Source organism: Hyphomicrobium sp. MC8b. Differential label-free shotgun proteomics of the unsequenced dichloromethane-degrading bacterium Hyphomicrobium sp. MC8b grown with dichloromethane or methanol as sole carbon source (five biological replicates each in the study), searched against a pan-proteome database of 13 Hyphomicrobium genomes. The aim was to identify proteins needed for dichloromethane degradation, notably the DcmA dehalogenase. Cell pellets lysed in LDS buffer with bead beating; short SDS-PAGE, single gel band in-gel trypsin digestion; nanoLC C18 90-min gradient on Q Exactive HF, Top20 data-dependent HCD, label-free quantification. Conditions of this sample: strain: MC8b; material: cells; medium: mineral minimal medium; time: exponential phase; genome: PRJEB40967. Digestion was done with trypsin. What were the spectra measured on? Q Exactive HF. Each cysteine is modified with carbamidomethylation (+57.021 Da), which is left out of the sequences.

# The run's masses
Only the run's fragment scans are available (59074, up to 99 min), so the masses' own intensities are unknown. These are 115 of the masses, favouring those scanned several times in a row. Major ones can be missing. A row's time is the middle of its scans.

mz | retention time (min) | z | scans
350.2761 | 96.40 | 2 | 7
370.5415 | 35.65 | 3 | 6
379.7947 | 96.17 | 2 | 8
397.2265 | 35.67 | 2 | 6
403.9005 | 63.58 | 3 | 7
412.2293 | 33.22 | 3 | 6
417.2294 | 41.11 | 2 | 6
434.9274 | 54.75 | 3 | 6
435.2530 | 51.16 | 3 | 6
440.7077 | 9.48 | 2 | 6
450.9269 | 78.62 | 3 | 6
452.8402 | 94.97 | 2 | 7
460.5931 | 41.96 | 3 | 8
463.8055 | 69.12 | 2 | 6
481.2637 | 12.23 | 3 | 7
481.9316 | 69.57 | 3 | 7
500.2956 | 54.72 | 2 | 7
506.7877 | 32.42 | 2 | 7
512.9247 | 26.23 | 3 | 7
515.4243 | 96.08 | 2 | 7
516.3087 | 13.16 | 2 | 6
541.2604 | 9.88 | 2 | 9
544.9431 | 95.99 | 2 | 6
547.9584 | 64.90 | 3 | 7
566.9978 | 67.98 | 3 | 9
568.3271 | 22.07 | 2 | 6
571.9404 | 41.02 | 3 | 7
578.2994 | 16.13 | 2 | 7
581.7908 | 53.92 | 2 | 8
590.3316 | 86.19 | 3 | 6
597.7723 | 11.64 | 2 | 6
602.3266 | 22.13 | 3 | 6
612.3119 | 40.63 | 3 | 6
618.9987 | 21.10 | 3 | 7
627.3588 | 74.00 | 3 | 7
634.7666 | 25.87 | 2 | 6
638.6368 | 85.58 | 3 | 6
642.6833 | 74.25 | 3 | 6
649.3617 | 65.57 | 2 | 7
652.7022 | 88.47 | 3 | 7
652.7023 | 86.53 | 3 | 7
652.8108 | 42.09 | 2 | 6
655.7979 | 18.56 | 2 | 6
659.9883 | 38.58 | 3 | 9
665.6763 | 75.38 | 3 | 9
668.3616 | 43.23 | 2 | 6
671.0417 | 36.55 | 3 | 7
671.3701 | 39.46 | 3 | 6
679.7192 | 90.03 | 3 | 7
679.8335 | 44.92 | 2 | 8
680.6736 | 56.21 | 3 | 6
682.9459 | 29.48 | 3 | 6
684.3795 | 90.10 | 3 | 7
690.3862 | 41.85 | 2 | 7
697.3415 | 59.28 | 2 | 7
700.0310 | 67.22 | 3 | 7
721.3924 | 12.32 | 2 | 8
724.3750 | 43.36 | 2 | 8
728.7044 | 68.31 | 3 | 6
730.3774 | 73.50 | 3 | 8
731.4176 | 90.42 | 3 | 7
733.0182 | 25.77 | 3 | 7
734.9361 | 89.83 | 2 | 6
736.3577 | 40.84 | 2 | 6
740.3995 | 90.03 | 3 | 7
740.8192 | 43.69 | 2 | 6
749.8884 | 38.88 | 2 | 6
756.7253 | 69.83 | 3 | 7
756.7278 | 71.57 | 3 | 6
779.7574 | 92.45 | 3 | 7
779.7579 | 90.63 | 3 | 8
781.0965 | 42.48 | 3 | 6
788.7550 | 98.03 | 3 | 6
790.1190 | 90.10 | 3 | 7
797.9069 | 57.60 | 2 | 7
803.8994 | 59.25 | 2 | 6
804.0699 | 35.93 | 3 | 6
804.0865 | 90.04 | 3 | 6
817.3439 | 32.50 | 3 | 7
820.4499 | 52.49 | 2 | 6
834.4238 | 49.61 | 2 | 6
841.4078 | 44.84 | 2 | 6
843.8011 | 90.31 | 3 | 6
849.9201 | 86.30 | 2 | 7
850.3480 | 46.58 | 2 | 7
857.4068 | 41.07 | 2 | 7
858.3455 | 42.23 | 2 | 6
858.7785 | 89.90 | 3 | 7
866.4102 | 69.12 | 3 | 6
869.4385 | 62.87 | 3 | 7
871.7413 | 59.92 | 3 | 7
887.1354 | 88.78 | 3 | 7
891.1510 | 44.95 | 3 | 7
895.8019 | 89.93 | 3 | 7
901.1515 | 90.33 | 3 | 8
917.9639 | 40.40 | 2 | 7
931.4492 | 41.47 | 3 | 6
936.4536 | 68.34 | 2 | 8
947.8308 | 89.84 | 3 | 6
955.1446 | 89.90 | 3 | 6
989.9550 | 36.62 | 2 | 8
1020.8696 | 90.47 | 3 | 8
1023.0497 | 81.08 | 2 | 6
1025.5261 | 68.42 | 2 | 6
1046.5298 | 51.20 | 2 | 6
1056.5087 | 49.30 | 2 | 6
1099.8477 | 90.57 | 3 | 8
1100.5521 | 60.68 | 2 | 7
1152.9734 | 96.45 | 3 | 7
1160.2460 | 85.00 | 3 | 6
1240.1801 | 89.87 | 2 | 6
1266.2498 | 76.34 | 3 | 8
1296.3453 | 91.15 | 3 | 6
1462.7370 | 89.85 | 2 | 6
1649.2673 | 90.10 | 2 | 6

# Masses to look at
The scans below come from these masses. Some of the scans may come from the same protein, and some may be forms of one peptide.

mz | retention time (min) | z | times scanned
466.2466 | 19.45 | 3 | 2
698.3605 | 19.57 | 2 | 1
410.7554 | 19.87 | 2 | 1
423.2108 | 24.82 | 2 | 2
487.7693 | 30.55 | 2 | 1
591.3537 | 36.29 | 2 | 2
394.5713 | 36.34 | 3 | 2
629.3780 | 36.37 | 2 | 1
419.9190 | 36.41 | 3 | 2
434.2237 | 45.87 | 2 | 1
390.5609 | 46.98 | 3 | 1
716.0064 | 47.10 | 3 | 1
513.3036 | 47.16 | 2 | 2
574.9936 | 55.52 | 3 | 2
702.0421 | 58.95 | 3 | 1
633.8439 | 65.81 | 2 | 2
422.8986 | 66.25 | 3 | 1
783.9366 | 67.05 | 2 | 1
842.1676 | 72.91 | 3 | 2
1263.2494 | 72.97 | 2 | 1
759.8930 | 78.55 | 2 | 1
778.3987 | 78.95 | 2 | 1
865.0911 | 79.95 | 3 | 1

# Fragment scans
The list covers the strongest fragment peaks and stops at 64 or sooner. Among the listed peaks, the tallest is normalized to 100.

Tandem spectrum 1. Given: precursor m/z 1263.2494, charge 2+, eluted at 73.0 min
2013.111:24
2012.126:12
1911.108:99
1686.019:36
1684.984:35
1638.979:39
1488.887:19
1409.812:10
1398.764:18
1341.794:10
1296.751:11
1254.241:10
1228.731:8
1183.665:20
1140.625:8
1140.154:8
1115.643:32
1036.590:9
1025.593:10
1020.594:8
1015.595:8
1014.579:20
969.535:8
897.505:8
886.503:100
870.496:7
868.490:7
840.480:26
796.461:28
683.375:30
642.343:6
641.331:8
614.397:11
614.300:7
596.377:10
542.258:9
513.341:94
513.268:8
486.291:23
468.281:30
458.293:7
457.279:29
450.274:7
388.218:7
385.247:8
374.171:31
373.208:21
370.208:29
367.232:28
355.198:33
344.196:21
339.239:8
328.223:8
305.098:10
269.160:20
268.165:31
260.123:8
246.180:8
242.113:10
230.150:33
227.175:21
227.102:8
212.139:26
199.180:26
Annotation:
* 246.180 = y2
* 513.341 = y5
* 886.503 = y8
* 1014.579 = y9
* 1115.643 = y10
* 1228.731 = y11
* 1341.794 = y12
* 1488.887 = y13
* 1684.984 = y15
* 1911.108 = y17
* 227.175 = b2
* 328.223 = b3
* 385.247 = b4
* 486.291 = b5
* 614.397 = b6
* 840.480 = b8
* 1036.590 = b10
* 1183.665 = b11
* 1296.751 = b12
* 1409.812 = b13
* 1638.979 = b15
* 2012.126 = b18
* 1140.154 = b21 2+
* 868.490 = y8-H2O
* 367.232 = b4-H2O
* 468.281 = b5-H2O
* 596.377 = b6-H2O
* 199.180 = a2
* 458.293 = a5
* 1254.241 = p-NH3 2+
* 212.139 = int(TK-H2O)
* 227.102 = int(PE)
* 230.150 = int(TK)
* 242.113 = int(TGT-H2O)
* 260.123 = int(TGT)
* 268.165 = int(PAV)
* 344.196 = int(PVF)
* 355.198 = int(KPE)
* 373.208 = int(LTGT)
* 374.171 = int(PFE)
* 388.218 = int(TGTK)
* 457.279 = int(PVFL)
* 542.258 = int(PFEPA)
* 641.331 = int(PFEPAV)
* 683.375 = int(PEPVFL)
Proposed peptides: {"LLTGTKPEPVFLITKPFEPAVVK via the M+1 peak": "99%"}

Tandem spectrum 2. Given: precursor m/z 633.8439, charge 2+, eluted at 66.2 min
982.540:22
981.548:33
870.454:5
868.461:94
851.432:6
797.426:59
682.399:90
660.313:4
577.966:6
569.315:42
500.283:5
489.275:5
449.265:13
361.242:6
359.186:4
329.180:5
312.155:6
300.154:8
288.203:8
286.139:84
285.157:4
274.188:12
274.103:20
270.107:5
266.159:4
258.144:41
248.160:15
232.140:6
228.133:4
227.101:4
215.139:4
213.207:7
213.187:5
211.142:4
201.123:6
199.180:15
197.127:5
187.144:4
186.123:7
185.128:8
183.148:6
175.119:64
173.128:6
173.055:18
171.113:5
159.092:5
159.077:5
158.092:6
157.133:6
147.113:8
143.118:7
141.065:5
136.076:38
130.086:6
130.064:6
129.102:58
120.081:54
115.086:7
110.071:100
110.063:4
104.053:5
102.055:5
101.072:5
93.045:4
Annotation:
* 175.119 = y1
* 288.203 = y2
* 569.315 = y5
* 682.399 = y6
* 797.426 = y7
* 868.461 = y8
* 981.548 = y9
* 173.055 = b2
* 286.139 = b3
* 158.092 = y1-NH3
* 851.432 = y8-NH3
* 258.144 = a3
* 143.118 = int(GI-CO)
* 157.133 = int(IA-CO)
* 171.113 = int(GI)
* 185.128 = int(IA)
* 300.154 = int(IAD)
* 110.071 = imm(H)
Proposed peptides: {"DGIIADLGSHLR": "99%"}

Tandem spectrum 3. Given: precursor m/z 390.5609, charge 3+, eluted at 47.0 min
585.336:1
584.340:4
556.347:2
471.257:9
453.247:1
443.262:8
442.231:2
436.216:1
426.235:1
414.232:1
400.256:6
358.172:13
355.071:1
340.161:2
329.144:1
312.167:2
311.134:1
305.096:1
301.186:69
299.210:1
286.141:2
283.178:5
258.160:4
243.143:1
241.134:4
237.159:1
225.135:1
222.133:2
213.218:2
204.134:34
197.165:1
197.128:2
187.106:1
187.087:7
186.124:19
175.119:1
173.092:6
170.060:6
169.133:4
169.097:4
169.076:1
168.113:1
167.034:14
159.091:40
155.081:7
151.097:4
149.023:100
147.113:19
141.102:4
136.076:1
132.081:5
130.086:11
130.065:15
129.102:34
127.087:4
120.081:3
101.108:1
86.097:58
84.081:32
Annotation:
* 147.113 = y1
* 204.134 = y2
* 301.186 = y3
* 151.097 = y3 2+
* 400.256 = y4
* 186.124 = b2
* 243.143 = b3
* 358.172 = b4
* 471.257 = b5
* 584.340 = b6
* 129.102 = y1-H2O
* 130.086 = y1-NH3
* 187.106 = y2-NH3
* 283.178 = y3-H2O
* 168.113 = b2-H2O
* 169.097 = b2-NH3
* 225.135 = b3-H2O
* 340.161 = b4-H2O
* 453.247 = b5-H2O
* 443.262 = a5
* 556.347 = a6
* 585.336 = p 2+
* 127.087 = int(PG-CO)
* 155.081 = int(PG)
* 169.133 = int(VP-CO)
* 197.128 = int(VP)
* 286.141 = int(GDI)
* 414.232 = int(KGDI)
* 84.081 = imm(K-NH3)
* 86.097 = imm(L/I)
* 101.108 = imm(K)
* 159.091 = imm(W)
Proposed peptides: {"GKGDILWVPGK": "99%"}

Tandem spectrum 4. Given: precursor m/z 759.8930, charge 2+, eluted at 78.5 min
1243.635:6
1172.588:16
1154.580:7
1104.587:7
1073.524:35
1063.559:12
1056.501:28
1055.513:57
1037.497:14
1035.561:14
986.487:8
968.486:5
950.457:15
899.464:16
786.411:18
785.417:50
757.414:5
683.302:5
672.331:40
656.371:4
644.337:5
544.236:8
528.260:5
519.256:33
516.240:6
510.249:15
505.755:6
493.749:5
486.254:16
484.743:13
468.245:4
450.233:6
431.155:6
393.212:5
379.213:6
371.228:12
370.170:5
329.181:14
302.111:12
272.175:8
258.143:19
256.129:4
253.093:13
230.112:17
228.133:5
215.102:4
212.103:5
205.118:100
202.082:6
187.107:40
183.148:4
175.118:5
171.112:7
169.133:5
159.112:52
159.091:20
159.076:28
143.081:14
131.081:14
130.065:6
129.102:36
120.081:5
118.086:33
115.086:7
Annotation:
* 118.086 = y1
* 205.118 = y2
* 371.228 = b3
* 486.254 = b4
* 672.331 = b5
* 785.417 = b6
* 899.464 = b7
* 450.233 = b7 2+
* 986.487 = b8
* 493.749 = b8 2+
* 1073.524 = b9
* 1172.588 = b10
* 1243.635 = b11
* 187.107 = y2-H2O
* 258.143 = y3-H2O
* 329.181 = y4-H2O
* 468.245 = b4-H2O
* 968.486 = b8-H2O
* 484.743 = b8-H2O 2+
* 1055.513 = b9-H2O
* 1056.501 = b9-NH3
* 528.260 = b9-H2O 2+
* 1154.580 = b10-H2O
* 644.337 = a5
* 115.086 = int(AA-CO)
* 131.081 = int(AS-CO)
* 143.081 = int(AA)
* 159.076 = int(AS)
* 171.112 = int(VA)
* 202.082 = int(NS)
* 212.103 = int(AAS-H2O)
* 228.133 = int(IN)
* 230.112 = int(AAS)
* 302.111 = int(DW)
* 431.155 = int(EDW)
* 544.236 = int(LEDW)
* 159.091 = imm(W)
Proposed peptides: {"KLEDWINSSVAASV": "99%"}

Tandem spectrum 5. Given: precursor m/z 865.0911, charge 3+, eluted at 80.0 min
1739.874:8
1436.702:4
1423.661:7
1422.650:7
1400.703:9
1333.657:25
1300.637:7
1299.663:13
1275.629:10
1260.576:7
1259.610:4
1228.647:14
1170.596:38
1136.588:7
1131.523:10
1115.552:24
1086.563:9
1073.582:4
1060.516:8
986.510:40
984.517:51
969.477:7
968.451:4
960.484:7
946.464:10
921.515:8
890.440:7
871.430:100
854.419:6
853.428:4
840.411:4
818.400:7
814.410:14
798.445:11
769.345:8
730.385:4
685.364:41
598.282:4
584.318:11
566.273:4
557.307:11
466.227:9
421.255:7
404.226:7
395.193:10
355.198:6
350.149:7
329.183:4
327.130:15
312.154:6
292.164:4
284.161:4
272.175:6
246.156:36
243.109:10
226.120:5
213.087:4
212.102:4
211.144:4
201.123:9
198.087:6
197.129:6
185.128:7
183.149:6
Annotation:
* 421.255 = y3
* 584.318 = y4
* 685.364 = y5
* 814.410 = y6
* 871.430 = y7
* 984.517 = y8
* 1170.596 = y9
* 1333.657 = y10
* 946.464 = b9
* 1060.516 = b10
* 566.273 = b11 2+
* 1259.610 = b12
* 1422.650 = b13
* 404.226 = y3-NH3
* 853.428 = y7-H2O
* 201.123 = int(SL)
* 212.102 = int(PN)
* 243.109 = int(GNA)
* 327.130 = int(PND)
* 350.149 = int(YW)
* 1423.661 = b13 isotope
Proposed peptides: {"KFPNDSLSGNAQYWLGETYFVR via the M+1 peak": "98%"}

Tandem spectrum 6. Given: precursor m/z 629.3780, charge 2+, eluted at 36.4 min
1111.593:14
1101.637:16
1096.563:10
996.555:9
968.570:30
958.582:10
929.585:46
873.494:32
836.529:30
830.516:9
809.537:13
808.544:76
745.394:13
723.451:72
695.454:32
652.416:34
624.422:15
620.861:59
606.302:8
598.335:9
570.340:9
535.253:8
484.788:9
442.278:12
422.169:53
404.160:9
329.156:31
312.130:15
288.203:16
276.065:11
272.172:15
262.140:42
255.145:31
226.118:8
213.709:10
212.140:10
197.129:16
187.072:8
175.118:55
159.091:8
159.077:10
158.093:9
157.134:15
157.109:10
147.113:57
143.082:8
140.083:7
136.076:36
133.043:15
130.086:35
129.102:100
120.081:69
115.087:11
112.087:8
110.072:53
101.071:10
Annotation:
* 175.118 = y1
* 272.172 = y2
* 830.516 = y7
* 929.585 = y8
* 1101.637 = y10
* 329.156 = b3
* 598.335 = b6
* 745.394 = b7
* 873.494 = b8
* 157.109 = y1-H2O
* 158.093 = y1-NH3
* 255.145 = y2-NH3
* 312.130 = b3-NH3
* 968.570 = b9-H2O
* 484.788 = b9-H2O 2+
* 620.861 = p-NH3 2+
* 112.087 = imm(R-NH3)
* 120.081 = imm(F)
Proposed peptides: {"RGDVAVFKLPR": "99%"}

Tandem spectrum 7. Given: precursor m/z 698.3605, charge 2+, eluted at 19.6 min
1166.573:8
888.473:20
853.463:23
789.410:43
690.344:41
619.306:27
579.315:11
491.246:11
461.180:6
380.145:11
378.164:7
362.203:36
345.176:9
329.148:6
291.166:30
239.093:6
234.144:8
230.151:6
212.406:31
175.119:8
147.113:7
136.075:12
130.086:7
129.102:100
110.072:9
Annotation:
* 147.113 = y1
* 234.144 = y2
* 291.166 = y3
* 362.203 = y4
* 491.246 = y5
* 619.306 = y7
* 690.344 = y8
* 789.410 = y9
* 888.473 = y10
* 1166.573 = y12
* 230.151 = b2
* 345.176 = b3
* 129.102 = y1-H2O
* 130.086 = y1-NH3
* 329.148 = int(AGAE)
* 378.164 = int(DYV)
* 380.145 = int(TDY)
* 136.075 = imm(Y)
Proposed peptides: {"KTDYVVAGAEAGSK": "99%"}

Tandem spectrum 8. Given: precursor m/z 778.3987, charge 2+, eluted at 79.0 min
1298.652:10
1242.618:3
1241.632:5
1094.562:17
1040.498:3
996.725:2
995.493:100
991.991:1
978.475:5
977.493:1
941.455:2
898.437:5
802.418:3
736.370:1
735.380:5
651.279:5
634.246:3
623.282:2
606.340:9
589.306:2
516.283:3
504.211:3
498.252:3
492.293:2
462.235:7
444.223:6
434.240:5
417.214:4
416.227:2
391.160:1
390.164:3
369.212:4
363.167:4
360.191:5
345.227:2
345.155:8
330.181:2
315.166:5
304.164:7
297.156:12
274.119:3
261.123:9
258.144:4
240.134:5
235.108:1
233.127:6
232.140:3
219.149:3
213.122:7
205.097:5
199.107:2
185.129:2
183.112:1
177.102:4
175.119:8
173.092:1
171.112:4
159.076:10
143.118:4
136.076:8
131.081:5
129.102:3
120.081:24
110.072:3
Annotation:
* 175.119 = y1
* 232.140 = y2
* 345.227 = y3
* 492.293 = y4
* 606.340 = y5
* 735.380 = y6
* 898.437 = y7
* 995.493 = y8
* 498.252 = y8 2+
* 1094.562 = y9
* 1241.632 = y10
* 1298.652 = y11
* 159.076 = b2
* 258.144 = b3
* 315.166 = b4
* 462.235 = b5
* 589.306 = y5-NH3
* 977.493 = y8-H2O
* 978.475 = y8-NH3
* 240.134 = b3-H2O
* 297.156 = b4-H2O
* 444.223 = b5-H2O
* 131.081 = a2
* 434.240 = a5
* 143.118 = int(AV-CO)
* 171.112 = int(AV)
* 177.102 = int(GF-CO)
* 205.097 = int(GF)
* 233.127 = int(PY-CO)
* 261.123 = int(PY)
* 304.164 = int(VGF)
* 360.191 = int(VPY)
* 390.164 = int(PYE)
* 391.160 = int(ENF)
* 504.211 = int(PYEN)
* 651.279 = int(PYENF)
* 120.081 = imm(F)
* 136.076 = imm(Y)
Proposed peptides: {"SAVGFVPYENFIGR": "99%"}

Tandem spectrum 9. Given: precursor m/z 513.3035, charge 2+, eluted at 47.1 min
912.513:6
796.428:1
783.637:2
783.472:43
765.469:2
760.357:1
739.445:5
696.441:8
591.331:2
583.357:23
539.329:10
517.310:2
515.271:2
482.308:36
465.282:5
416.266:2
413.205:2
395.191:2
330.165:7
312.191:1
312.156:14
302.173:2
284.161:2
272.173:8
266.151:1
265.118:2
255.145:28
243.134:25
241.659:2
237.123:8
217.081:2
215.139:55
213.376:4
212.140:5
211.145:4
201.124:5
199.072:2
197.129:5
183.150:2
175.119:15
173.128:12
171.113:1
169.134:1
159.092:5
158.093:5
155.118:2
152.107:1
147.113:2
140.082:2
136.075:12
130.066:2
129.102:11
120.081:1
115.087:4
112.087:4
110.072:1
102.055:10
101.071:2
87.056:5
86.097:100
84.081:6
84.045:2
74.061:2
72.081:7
Annotation:
* 175.119 = y1
* 272.173 = y2
* 482.308 = y4
* 241.659 = y4 2+
* 583.357 = y5
* 696.441 = y6
* 783.472 = y7
* 912.513 = y8
* 243.134 = b2
* 330.165 = b3
* 158.093 = y1-NH3
* 255.145 = y2-NH3
* 465.282 = y4-NH3
* 765.469 = y7-H2O
* 312.156 = b3-H2O
* 215.139 = a2
* 302.173 = a3
* 173.128 = int(SI-CO)
* 183.150 = int(PL-CO)
* 199.072 = int(ES-H2O)
* 201.124 = int(SI)
* 211.145 = int(PL)
* 217.081 = int(ES)
* 312.191 = int(ITP)
* 74.061 = imm(T)
* 84.045 = imm(E-H2O)
* 86.097 = imm(L/I)
* 102.055 = imm(E)
* 112.087 = imm(R-NH3)
Proposed peptides: {"LESITPLPR": "99%"}

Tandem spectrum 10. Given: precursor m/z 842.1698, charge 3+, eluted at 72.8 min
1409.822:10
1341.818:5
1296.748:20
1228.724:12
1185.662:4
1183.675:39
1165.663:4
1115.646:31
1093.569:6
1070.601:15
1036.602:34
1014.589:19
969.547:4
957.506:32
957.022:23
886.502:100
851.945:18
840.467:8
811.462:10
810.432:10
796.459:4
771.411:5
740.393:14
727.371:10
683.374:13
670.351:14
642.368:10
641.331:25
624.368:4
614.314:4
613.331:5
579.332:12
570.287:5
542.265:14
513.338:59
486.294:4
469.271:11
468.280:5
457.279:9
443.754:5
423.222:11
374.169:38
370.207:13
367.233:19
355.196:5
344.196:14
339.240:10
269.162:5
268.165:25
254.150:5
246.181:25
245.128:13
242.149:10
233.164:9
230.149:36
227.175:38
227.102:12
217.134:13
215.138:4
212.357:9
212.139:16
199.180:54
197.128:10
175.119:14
Annotation:
* 246.181 = y2
* 513.338 = y5
* 886.502 = y8
* 443.754 = y8 2+
* 1014.589 = y9
* 1115.646 = y10
* 1228.724 = y11
* 1341.818 = y12
* 227.175 = b2
* 486.294 = b5
* 469.271 = b9 2+
* 1036.602 = b10
* 1183.675 = b11
* 1296.748 = b12
* 1409.822 = b13
* 624.368 = y6-H2O
* 367.233 = b4-H2O
* 468.280 = b5-H2O
* 1165.663 = b11-H2O
* 199.180 = a2
* 197.128 = int(PV)
* 212.139 = int(TK-H2O)
* 215.138 = int(LT)
* 217.134 = int(PF-CO)
* 227.102 = int(PE)
* 230.149 = int(TK)
* 245.128 = int(PF)
* 268.165 = int(PAV)
* 344.196 = int(PVF)
* 355.196 = int(KPE)
* 374.169 = int(PFE)
* 423.222 = int(PEPV)
* 457.279 = int(PVFL)
* 570.287 = int(PEPVF)
* 641.331 = int(PFEPAV)
* 683.374 = int(PEPVFL)
Proposed peptides: {"LLTGTKPEPVFLITKPFEPAVVK": "90%"}

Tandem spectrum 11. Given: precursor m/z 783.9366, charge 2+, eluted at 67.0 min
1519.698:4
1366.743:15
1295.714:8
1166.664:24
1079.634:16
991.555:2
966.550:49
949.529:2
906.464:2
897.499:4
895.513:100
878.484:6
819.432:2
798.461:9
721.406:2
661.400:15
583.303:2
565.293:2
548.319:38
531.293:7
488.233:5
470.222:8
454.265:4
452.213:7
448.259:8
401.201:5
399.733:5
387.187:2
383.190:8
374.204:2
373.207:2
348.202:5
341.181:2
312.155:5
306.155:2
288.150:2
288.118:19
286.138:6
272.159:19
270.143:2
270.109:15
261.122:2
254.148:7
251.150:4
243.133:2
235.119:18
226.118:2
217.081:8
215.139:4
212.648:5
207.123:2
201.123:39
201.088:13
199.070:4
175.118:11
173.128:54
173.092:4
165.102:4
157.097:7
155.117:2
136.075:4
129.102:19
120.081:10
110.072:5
Annotation:
* 175.118 = y1
* 548.319 = y4
* 661.400 = y5
* 798.461 = y6
* 895.513 = y7
* 448.259 = y7 2+
* 966.550 = y8
* 1079.634 = y9
* 1166.664 = y10
* 1295.714 = y11
* 1366.743 = y12
* 201.123 = b2
* 272.159 = b3
* 401.201 = b4
* 488.233 = b5
* 906.464 = b9
* 531.293 = y4-NH3
* 878.484 = y7-NH3
* 949.529 = y8-NH3
* 254.148 = b3-H2O
* 383.190 = b4-H2O
* 470.222 = b5-H2O
* 583.303 = b6-H2O
* 173.128 = a2
* 373.207 = a4
* 173.092 = int(AE-CO)
* 199.070 = int(ES-H2O)
* 201.088 = int(AE)
* 207.123 = int(PH-CO)
* 217.081 = int(ES)
* 235.119 = int(PH)
* 251.150 = int(HL)
* 261.122 = int(PY)
* 270.109 = int(AES-H2O)
* 288.118 = int(AES)
* 306.155 = int(APH)
* 348.202 = int(PHL)
* 374.204 = int(LPY)
* 721.406 = int(PHLPYL)
* 110.072 = imm(H)
* 136.075 = imm(Y)
Proposed peptides: {"SIAESIAPHLPYLR": "99%"}

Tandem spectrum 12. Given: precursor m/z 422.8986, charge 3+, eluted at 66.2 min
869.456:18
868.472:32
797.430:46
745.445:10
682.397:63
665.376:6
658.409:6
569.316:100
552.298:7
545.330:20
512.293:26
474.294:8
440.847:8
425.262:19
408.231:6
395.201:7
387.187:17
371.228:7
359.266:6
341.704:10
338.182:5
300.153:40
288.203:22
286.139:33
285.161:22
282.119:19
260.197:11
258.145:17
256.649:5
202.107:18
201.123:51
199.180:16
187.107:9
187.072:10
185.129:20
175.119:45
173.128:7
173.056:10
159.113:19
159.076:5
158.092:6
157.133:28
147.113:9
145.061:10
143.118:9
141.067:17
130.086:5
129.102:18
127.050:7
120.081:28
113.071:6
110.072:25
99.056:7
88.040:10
Same neutral mass as scan 2, at another charge and at about the same time. The peaks in common include that scan's b2, b3, y1, y2, y5, y6, y7 and y8.
Annotation:
* 175.119 = y1
* 288.203 = y2
* 425.262 = y3
* 512.293 = y4
* 256.649 = y4 2+
* 569.316 = y5
* 285.161 = y5 2+
* 682.397 = y6
* 341.704 = y6 2+
* 797.430 = y7
* 868.472 = y8
* 173.056 = b2
* 286.139 = b3
* 158.092 = y1-NH3
* 408.231 = y3-NH3
* 665.376 = y6-NH3
* 88.040 = a1
* 145.061 = a2
* 258.145 = a3
* 157.133 = int(IA-CO)
* 159.076 = int(AD-CO)
* 185.129 = int(IA)
* 187.072 = int(AD)
* 282.119 = int(GSH)
* 300.153 = int(IAD)
* 338.182 = int(SHL)
* 395.201 = int(LGSH)
* 110.072 = imm(H)
Proposed peptides: {"DGIIADLGSHLR": "99%"}

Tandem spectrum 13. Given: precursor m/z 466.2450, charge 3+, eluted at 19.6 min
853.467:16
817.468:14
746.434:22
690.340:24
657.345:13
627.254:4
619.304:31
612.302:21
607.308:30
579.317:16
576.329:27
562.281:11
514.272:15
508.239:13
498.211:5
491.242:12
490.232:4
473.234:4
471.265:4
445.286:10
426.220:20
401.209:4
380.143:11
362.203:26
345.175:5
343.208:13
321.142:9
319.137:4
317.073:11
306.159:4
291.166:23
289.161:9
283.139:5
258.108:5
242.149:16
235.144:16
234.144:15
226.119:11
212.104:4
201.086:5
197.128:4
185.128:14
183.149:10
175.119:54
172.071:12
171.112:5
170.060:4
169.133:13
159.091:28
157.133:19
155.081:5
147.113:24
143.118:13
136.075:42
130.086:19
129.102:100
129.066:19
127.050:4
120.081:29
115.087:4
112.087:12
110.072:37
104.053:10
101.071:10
Annotation:
* 147.113 = y1
* 234.144 = y2
* 291.166 = y3
* 362.203 = y4
* 491.242 = y5
* 562.281 = y6
* 619.304 = y7
* 690.340 = y8
* 345.175 = b3
* 508.239 = b4
* 607.308 = b5
* 129.102 = y1-H2O
* 130.086 = y1-NH3
* 473.234 = y5-H2O
* 490.232 = b4-H2O
* 258.108 = int(GAE)
* 380.143 = int(TDY)
* 136.075 = imm(Y)
Proposed peptides: {"KTDYVVAGAEAGSK via the M+1 peak": "99%"}

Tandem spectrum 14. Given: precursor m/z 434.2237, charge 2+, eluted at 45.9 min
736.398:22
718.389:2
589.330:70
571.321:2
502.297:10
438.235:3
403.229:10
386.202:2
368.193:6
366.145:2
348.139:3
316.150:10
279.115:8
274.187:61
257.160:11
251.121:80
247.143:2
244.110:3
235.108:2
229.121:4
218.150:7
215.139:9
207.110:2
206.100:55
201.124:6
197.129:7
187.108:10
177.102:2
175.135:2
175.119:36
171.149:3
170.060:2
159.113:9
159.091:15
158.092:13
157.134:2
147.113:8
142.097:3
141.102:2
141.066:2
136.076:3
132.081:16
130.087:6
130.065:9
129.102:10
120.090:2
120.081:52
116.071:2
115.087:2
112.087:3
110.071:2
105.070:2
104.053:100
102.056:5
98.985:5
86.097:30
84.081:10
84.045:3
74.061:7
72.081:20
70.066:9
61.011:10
Annotation:
* 175.119 = y1
* 274.187 = y2
* 403.229 = y3
* 502.297 = y4
* 589.330 = y5
* 736.398 = y6
* 279.115 = b2
* 366.145 = b3
* 158.092 = y1-NH3
* 257.160 = y2-NH3
* 386.202 = y3-NH3
* 571.321 = y5-H2O
* 718.389 = y6-H2O
* 348.139 = b3-H2O
* 251.121 = a2
* 159.113 = int(SV-CO)
* 187.108 = int(SV)
* 235.108 = int(FS)
* 316.150 = int(SVE)
* 72.081 = imm(V)
* 84.045 = imm(E-H2O)
* 102.056 = imm(E)
* 104.053 = imm(M)
* 112.087 = imm(R-NH3)
* 120.081 = imm(F)
Proposed peptides: {"MFSVEVR": "99%"}

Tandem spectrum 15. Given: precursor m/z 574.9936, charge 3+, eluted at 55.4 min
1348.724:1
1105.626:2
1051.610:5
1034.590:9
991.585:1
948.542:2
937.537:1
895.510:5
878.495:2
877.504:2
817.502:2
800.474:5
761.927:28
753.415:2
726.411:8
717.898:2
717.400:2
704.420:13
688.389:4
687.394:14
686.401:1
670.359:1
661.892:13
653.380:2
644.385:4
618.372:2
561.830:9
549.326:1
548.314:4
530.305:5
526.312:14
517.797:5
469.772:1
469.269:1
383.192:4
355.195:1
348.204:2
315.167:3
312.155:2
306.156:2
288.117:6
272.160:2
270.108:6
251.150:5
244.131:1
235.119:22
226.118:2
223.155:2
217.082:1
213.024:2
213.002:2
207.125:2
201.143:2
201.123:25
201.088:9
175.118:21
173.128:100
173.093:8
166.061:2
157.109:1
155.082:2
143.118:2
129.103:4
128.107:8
Compared with scan 11, this peptide measures about 156.10 Da heavier. Shared peaks include that scan's b2, b3 and y1. Shifted by that mass, divided by the ion's charge: that scan's y4 to 704.420 (y5 here), y5 to 817.502 (y6 here), y7 to 1051.610 (y8 here), y7 2+ to 526.312 (y8 2+ here).
Annotation:
* 175.118 = y1
* 704.420 = y5
* 817.502 = y6
* 1051.610 = y8
* 526.312 = y8 2+
* 561.830 = y9 2+
* 618.372 = y10 2+
* 661.892 = y11 2+
* 726.411 = y12 2+
* 761.927 = y13 2+
* 201.123 = b2
* 272.160 = b3
* 157.109 = y1-H2O
* 687.394 = y5-NH3
* 800.474 = y6-NH3
* 937.537 = y7-NH3
* 469.269 = y7-NH3 2+
* 1034.590 = y8-NH3
* 517.797 = y8-NH3 2+
* 1105.626 = y9-NH3
* 653.380 = y11-NH3 2+
* 717.400 = y12-H2O 2+
* 717.898 = y12-NH3 2+
* 753.415 = y13-NH3 2+
* 383.192 = b4-H2O
* 173.128 = a2
* 173.093 = int(AE-CO)
* 201.088 = int(AE)
* 207.125 = int(PH-CO)
* 217.082 = int(ES)
* 223.155 = int(HL-CO)
* 235.119 = int(PH)
* 251.150 = int(HL)
* 270.108 = int(AES-H2O)
* 288.117 = int(AES)
* 306.156 = int(APH)
* 348.204 = int(PHL)
* 530.305 = int(PYLR)
* 469.772 = y7-NH3 2+ isotope
Proposed peptides: {"SIAESIAPHLPYLRR": "99%"}

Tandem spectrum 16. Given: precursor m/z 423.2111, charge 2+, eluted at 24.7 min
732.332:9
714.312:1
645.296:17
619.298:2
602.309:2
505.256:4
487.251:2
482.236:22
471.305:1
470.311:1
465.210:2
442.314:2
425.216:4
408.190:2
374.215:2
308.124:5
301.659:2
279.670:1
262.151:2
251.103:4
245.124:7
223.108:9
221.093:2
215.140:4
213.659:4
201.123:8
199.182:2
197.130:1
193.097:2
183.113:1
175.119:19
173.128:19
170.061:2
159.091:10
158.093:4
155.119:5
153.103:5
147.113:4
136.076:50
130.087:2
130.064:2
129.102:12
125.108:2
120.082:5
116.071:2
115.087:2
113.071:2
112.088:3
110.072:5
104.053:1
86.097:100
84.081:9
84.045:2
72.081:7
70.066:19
Annotation:
* 175.119 = y1
* 262.151 = y2
* 425.216 = y3
* 482.236 = y4
* 645.296 = y5
* 732.332 = y6
* 201.123 = b2
* 158.093 = y1-NH3
* 245.124 = y2-NH3
* 408.190 = y3-NH3
* 465.210 = y4-NH3
* 183.113 = b2-H2O
* 173.128 = a2
* 193.097 = int(YG-CO)
* 221.093 = int(YG)
* 223.108 = int(SY-CO)
* 251.103 = int(SY)
* 308.124 = int(SYG)
* 86.097 = imm(L/I)
* 112.088 = imm(R-NH3)
* 136.076 = imm(Y)
Proposed peptides: {"LSYGYSR": "99%"}

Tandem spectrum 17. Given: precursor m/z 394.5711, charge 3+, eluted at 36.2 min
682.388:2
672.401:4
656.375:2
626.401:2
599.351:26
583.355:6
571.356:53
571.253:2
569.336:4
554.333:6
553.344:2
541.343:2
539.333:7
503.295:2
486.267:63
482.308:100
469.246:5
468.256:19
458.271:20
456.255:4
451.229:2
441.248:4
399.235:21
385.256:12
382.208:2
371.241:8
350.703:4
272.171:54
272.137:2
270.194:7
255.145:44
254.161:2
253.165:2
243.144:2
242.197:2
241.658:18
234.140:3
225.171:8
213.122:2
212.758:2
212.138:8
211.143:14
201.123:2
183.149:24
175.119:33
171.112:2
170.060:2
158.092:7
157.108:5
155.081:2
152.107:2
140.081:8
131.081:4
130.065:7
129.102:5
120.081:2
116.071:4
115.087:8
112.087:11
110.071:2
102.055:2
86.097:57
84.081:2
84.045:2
Relative to scan 9, this peptide measures about 156.10 Da heavier. The peaks in common include scan 9's y1, y2, y4, y4 2+ and y5. Moved by the same mass: scan 9's b2 to 399.235 (b3 here), b3 to 486.267 (b4 here).
Annotation:
* 175.119 = y1
* 272.171 = y2
* 385.256 = y3
* 482.308 = y4
* 241.658 = y4 2+
* 583.355 = y5
* 270.194 = b2
* 399.235 = b3
* 486.267 = b4
* 599.351 = b5
* 350.703 = b6 2+
* 157.108 = y1-H2O
* 158.092 = y1-NH3
* 254.161 = y2-H2O
* 255.145 = y2-NH3
* 253.165 = b2-NH3
* 382.208 = b3-NH3
* 468.256 = b4-H2O
* 682.388 = b6-H2O
* 242.197 = a2
* 371.241 = a3
* 458.271 = a4
* 571.356 = a5
* 183.149 = int(PL-CO)
* 201.123 = int(SI)
* 211.143 = int(PL)
* 84.045 = imm(E-H2O)
* 86.097 = imm(L/I)
* 102.055 = imm(E)
* 112.087 = imm(R-NH3)
Proposed peptides: {"RLESITPLPR": "99%"}

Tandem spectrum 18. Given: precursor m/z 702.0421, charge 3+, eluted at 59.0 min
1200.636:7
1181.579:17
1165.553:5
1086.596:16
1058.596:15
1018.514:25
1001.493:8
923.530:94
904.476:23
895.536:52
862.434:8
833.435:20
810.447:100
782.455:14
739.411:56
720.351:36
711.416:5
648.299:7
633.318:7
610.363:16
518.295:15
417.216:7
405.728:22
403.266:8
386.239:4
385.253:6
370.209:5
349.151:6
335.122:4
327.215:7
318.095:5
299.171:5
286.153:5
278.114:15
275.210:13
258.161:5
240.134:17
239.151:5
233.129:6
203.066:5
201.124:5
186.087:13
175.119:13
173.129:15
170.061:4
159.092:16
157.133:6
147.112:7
Annotation:
* 175.119 = y1
* 518.295 = y4
* 633.318 = y5
* 739.411 = b8
* 810.447 = b9
* 923.530 = b10
* 258.161 = y2-H2O
* 895.536 = a10
* 240.134 = int(PAA)
Proposed peptides: {"VAEVTPAAALTLTETDELTR via the M+3 peak": "40%"}

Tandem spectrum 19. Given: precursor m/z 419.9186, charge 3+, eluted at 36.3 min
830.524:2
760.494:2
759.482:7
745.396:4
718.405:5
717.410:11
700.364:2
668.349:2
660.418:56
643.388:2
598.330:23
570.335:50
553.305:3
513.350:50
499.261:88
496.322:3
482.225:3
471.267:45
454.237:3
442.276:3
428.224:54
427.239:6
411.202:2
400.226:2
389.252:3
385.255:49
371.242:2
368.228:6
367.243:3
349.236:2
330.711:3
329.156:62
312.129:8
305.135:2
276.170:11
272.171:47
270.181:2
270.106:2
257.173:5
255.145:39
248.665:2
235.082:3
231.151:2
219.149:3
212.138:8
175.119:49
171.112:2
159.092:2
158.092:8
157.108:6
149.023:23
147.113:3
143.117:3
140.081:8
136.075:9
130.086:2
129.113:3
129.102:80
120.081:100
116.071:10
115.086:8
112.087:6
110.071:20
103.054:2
The same neutral mass as scan 6, in a different charge state and at about the same time. The peaks in common include that scan's b3, b6, b7, y1, y2 and y7.
Annotation:
* 175.119 = y1
* 272.171 = y2
* 385.255 = y3
* 513.350 = y4
* 660.418 = y5
* 330.711 = y5 2+
* 759.482 = y6
* 830.524 = y7
* 329.156 = b3
* 428.224 = b4
* 499.261 = b5
* 598.330 = b6
* 745.396 = b7
* 157.108 = y1-H2O
* 158.092 = y1-NH3
* 255.145 = y2-NH3
* 367.243 = y3-H2O
* 368.228 = y3-NH3
* 496.322 = y4-NH3
* 248.665 = y4-NH3 2+
* 643.388 = y5-NH3
* 312.129 = b3-NH3
* 411.202 = b4-NH3
* 129.113 = a1
* 471.267 = a5
* 570.335 = a6
* 143.117 = int(VA-CO)
* 171.112 = int(VA)
* 270.181 = int(VAV)
* 276.170 = int(FK)
* 389.252 = int(FKL)
* 112.087 = imm(R-NH3)
* 120.081 = imm(F)
Proposed peptides: {"RGDVAVFKLPR": "99%"}

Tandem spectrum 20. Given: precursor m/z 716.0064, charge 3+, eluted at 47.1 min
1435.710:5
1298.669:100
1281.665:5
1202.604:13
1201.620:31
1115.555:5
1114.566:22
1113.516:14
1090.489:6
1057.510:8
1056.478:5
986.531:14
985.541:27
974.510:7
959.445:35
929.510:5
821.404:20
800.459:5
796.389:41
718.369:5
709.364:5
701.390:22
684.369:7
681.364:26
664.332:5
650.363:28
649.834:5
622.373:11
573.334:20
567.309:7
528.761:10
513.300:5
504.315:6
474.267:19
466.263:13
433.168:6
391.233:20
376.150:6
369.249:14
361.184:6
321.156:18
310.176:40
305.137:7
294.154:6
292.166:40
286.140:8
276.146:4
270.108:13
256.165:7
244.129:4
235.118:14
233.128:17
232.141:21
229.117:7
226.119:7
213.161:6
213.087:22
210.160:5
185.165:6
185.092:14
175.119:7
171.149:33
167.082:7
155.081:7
Annotation:
* 310.176 = y2
* 466.263 = y4
* 567.309 = y5
* 681.364 = y6
* 796.389 = y7
* 959.445 = y8
* 528.761 = y9 2+
* 1113.516 = y10
* 292.166 = b2
* 391.233 = b3
* 504.315 = b4
* 821.404 = b7
* 1090.489 = b10
* 664.332 = y6-NH3
* 270.108 = int(PDG)
* 376.150 = int(PYD)
* 433.168 = int(DGPY)
Proposed peptides: {"YKVLDSDPDGPYDNTGVYK": "99%"}

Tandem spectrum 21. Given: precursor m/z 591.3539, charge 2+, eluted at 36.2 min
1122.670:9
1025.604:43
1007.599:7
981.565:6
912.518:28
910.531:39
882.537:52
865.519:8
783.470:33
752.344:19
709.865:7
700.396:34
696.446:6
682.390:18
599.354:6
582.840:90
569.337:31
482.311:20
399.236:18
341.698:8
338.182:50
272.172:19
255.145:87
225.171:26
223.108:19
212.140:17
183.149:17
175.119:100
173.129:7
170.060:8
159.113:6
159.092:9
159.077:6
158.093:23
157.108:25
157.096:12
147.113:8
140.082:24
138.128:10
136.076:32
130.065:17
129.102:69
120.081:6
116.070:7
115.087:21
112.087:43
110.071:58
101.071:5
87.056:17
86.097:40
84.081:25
The same neutral mass as scan 17, in a different charge state and at about the same time. Shared peaks include scan 17's b3, b5, y1, y2 and y4.
Annotation:
* 175.119 = y1
* 272.172 = y2
* 482.311 = y4
* 696.446 = y6
* 783.470 = y7
* 912.518 = y8
* 1025.604 = y9
* 399.236 = b3
* 599.354 = b5
* 700.396 = b6
* 910.531 = b8
* 1007.599 = b9
* 157.108 = y1-H2O
* 158.093 = y1-NH3
* 255.145 = y2-NH3
* 682.390 = b6-H2O
* 341.698 = b6-H2O 2+
* 582.840 = p-NH3 2+
* 86.097 = imm(L/I)
* 112.087 = imm(R-NH3)
Proposed peptides: {"RLESITPLPR": "99%"}

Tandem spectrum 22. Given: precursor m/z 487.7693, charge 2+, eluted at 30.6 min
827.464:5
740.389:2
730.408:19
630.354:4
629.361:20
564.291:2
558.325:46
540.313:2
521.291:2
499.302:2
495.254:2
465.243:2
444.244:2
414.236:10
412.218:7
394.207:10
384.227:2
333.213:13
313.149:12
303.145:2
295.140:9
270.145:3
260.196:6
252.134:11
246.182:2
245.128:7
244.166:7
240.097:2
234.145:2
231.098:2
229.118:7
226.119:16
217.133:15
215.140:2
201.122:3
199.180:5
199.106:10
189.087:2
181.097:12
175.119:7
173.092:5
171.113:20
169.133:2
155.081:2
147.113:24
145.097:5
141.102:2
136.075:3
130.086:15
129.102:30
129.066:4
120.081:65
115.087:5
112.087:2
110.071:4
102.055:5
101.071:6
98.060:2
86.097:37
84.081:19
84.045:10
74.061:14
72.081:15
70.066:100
Annotation:
* 147.113 = y1
* 246.182 = y2
* 333.213 = y3
* 558.325 = y5
* 629.361 = y6
* 730.408 = y7
* 827.464 = y8
* 414.236 = y8 2+
* 245.128 = b2
* 129.102 = y1-H2O
* 130.086 = y1-NH3
* 444.244 = y4-NH3
* 540.313 = y5-H2O
* 217.133 = a2
* 145.097 = int(TA-CO)
* 155.081 = int(TA-H2O)
* 171.113 = int(PT-CO)
* 173.092 = int(TA)
* 181.097 = int(PT-H2O)
* 199.106 = int(PT)
* 226.119 = int(PQ)
* 252.134 = int(PTA-H2O)
* 270.145 = int(PTA)
* 295.140 = int(PQS-H2O)
* 313.149 = int(PQS)
* 412.218 = int(PQSV)
* 495.254 = int(PTAPQ)
* 70.066 = imm(P)
* 72.081 = imm(V)
* 74.061 = imm(T)
* 84.045 = imm(Q-NH3)
* 84.081 = imm(K-NH3)
* 101.071 = imm(Q)
* 120.081 = imm(F)
Proposed peptides: {"FPTAPQSVK": "99%"}

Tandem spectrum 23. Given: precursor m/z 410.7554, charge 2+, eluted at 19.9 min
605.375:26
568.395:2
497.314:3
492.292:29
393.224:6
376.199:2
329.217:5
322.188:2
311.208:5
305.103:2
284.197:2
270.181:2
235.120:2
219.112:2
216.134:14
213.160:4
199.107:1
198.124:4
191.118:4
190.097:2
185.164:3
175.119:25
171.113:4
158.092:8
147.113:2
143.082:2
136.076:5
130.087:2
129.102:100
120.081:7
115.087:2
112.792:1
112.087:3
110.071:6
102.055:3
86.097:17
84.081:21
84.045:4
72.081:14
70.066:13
Annotation:
* 175.119 = y1
* 492.292 = y4
* 605.375 = y5
* 216.134 = b2
* 329.217 = b3
* 158.092 = y1-NH3
* 198.124 = b2-H2O
* 199.107 = b2-NH3
* 311.208 = b3-H2O
* 84.081 = imm(K-NH3)
* 86.097 = imm(L/I)
* 112.087 = imm(R-NH3)
* 120.081 = imm(F)
Proposed peptides: {"KSLGFLR": "20%", "KSLGFIR": "20%"}

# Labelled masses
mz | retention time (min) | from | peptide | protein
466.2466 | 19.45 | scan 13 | KTDYVVAGAEAGSK via the M+1 peak | ligA
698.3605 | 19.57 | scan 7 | KTDYVVAGAEAGSK | ligA
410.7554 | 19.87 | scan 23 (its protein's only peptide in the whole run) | KSLGFLR (only a guess) | a variant or close relative of Uncharacterized conserved protein, heparinase superfamily (A0A1I7NTV8), if the peptide is right (rests on one peptide)
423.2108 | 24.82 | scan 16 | LSYGYSR | Signal peptidase I (N0BDE6)
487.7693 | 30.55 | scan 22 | FPTAPQSVK | cpoB
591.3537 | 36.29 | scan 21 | RLESITPLPR | Two-component response regulator (N0BF77)
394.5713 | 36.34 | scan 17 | RLESITPLPR | Two-component response regulator (N0BF77)
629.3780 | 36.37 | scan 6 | RGDVAVFKLPR | Signal peptidase I (N0BDE6)
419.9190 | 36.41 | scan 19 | RGDVAVFKLPR | Signal peptidase I (N0BDE6)
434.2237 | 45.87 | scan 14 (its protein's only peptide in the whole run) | MFSVEVR | 6-carboxy-5,6,7,8-tetrahydropterin synthase (N0B717) (rests on one peptide)
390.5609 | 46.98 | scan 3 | GKGDILWVPGK | -
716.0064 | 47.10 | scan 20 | YKVLDSDPDGPYDNTGVYK | Signal peptidase I (N0BDE6)
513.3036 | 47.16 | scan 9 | LESITPLPR | Two-component response regulator (N0BF77)
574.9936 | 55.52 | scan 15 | SIAESIAPHLPYLRR | Two-component response regulator (N0BF77)
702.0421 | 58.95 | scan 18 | VAEVTPAAALTLTETDELTR via the M+3 peak (only a guess) | -
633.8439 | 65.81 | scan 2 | DGIIADLGSHLR | -
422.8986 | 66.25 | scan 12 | DGIIADLGSHLR | -
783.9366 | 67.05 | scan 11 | SIAESIAPHLPYLR | Two-component response regulator (N0BF77)
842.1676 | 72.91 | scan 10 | LLTGTKPEPVFLITKPFEPAVVK | a variant or close relative of Two-component response regulator (N0BF77)
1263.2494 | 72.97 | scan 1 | LLTGTKPEPVFLITKPFEPAVVK via the M+1 peak | a variant or close relative of Two-component response regulator (N0BF77)
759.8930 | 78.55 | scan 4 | KLEDWINSSVAASV | -
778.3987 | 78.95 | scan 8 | SAVGFVPYENFIGR | a variant or close relative of Signal peptidase I (N0BDE6)
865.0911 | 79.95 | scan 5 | KFPNDSLSGNAQYWLGETYFVR via the M+1 peak | a variant or close relative of cpoB

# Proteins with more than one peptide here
- Scans 1, 9, 10, 11, 15, 17 and 21: 5 peptides of Two-component response regulator (HYPDE_37073, N0BF77, Hyphomicrobium denitrificans) or of its close relatives.
- Scans 5 and 22: 2 peptides of Cell division coordinator CpoB (cpoB, N0B702, Hyphomicrobium denitrificans) or of its close relatives.
- Scans 6, 8, 16, 19 and 20: 4 peptides of Signal peptidase I (HYPDE_34148, N0BDE6, Hyphomicrobium denitrificans) or of its close relatives.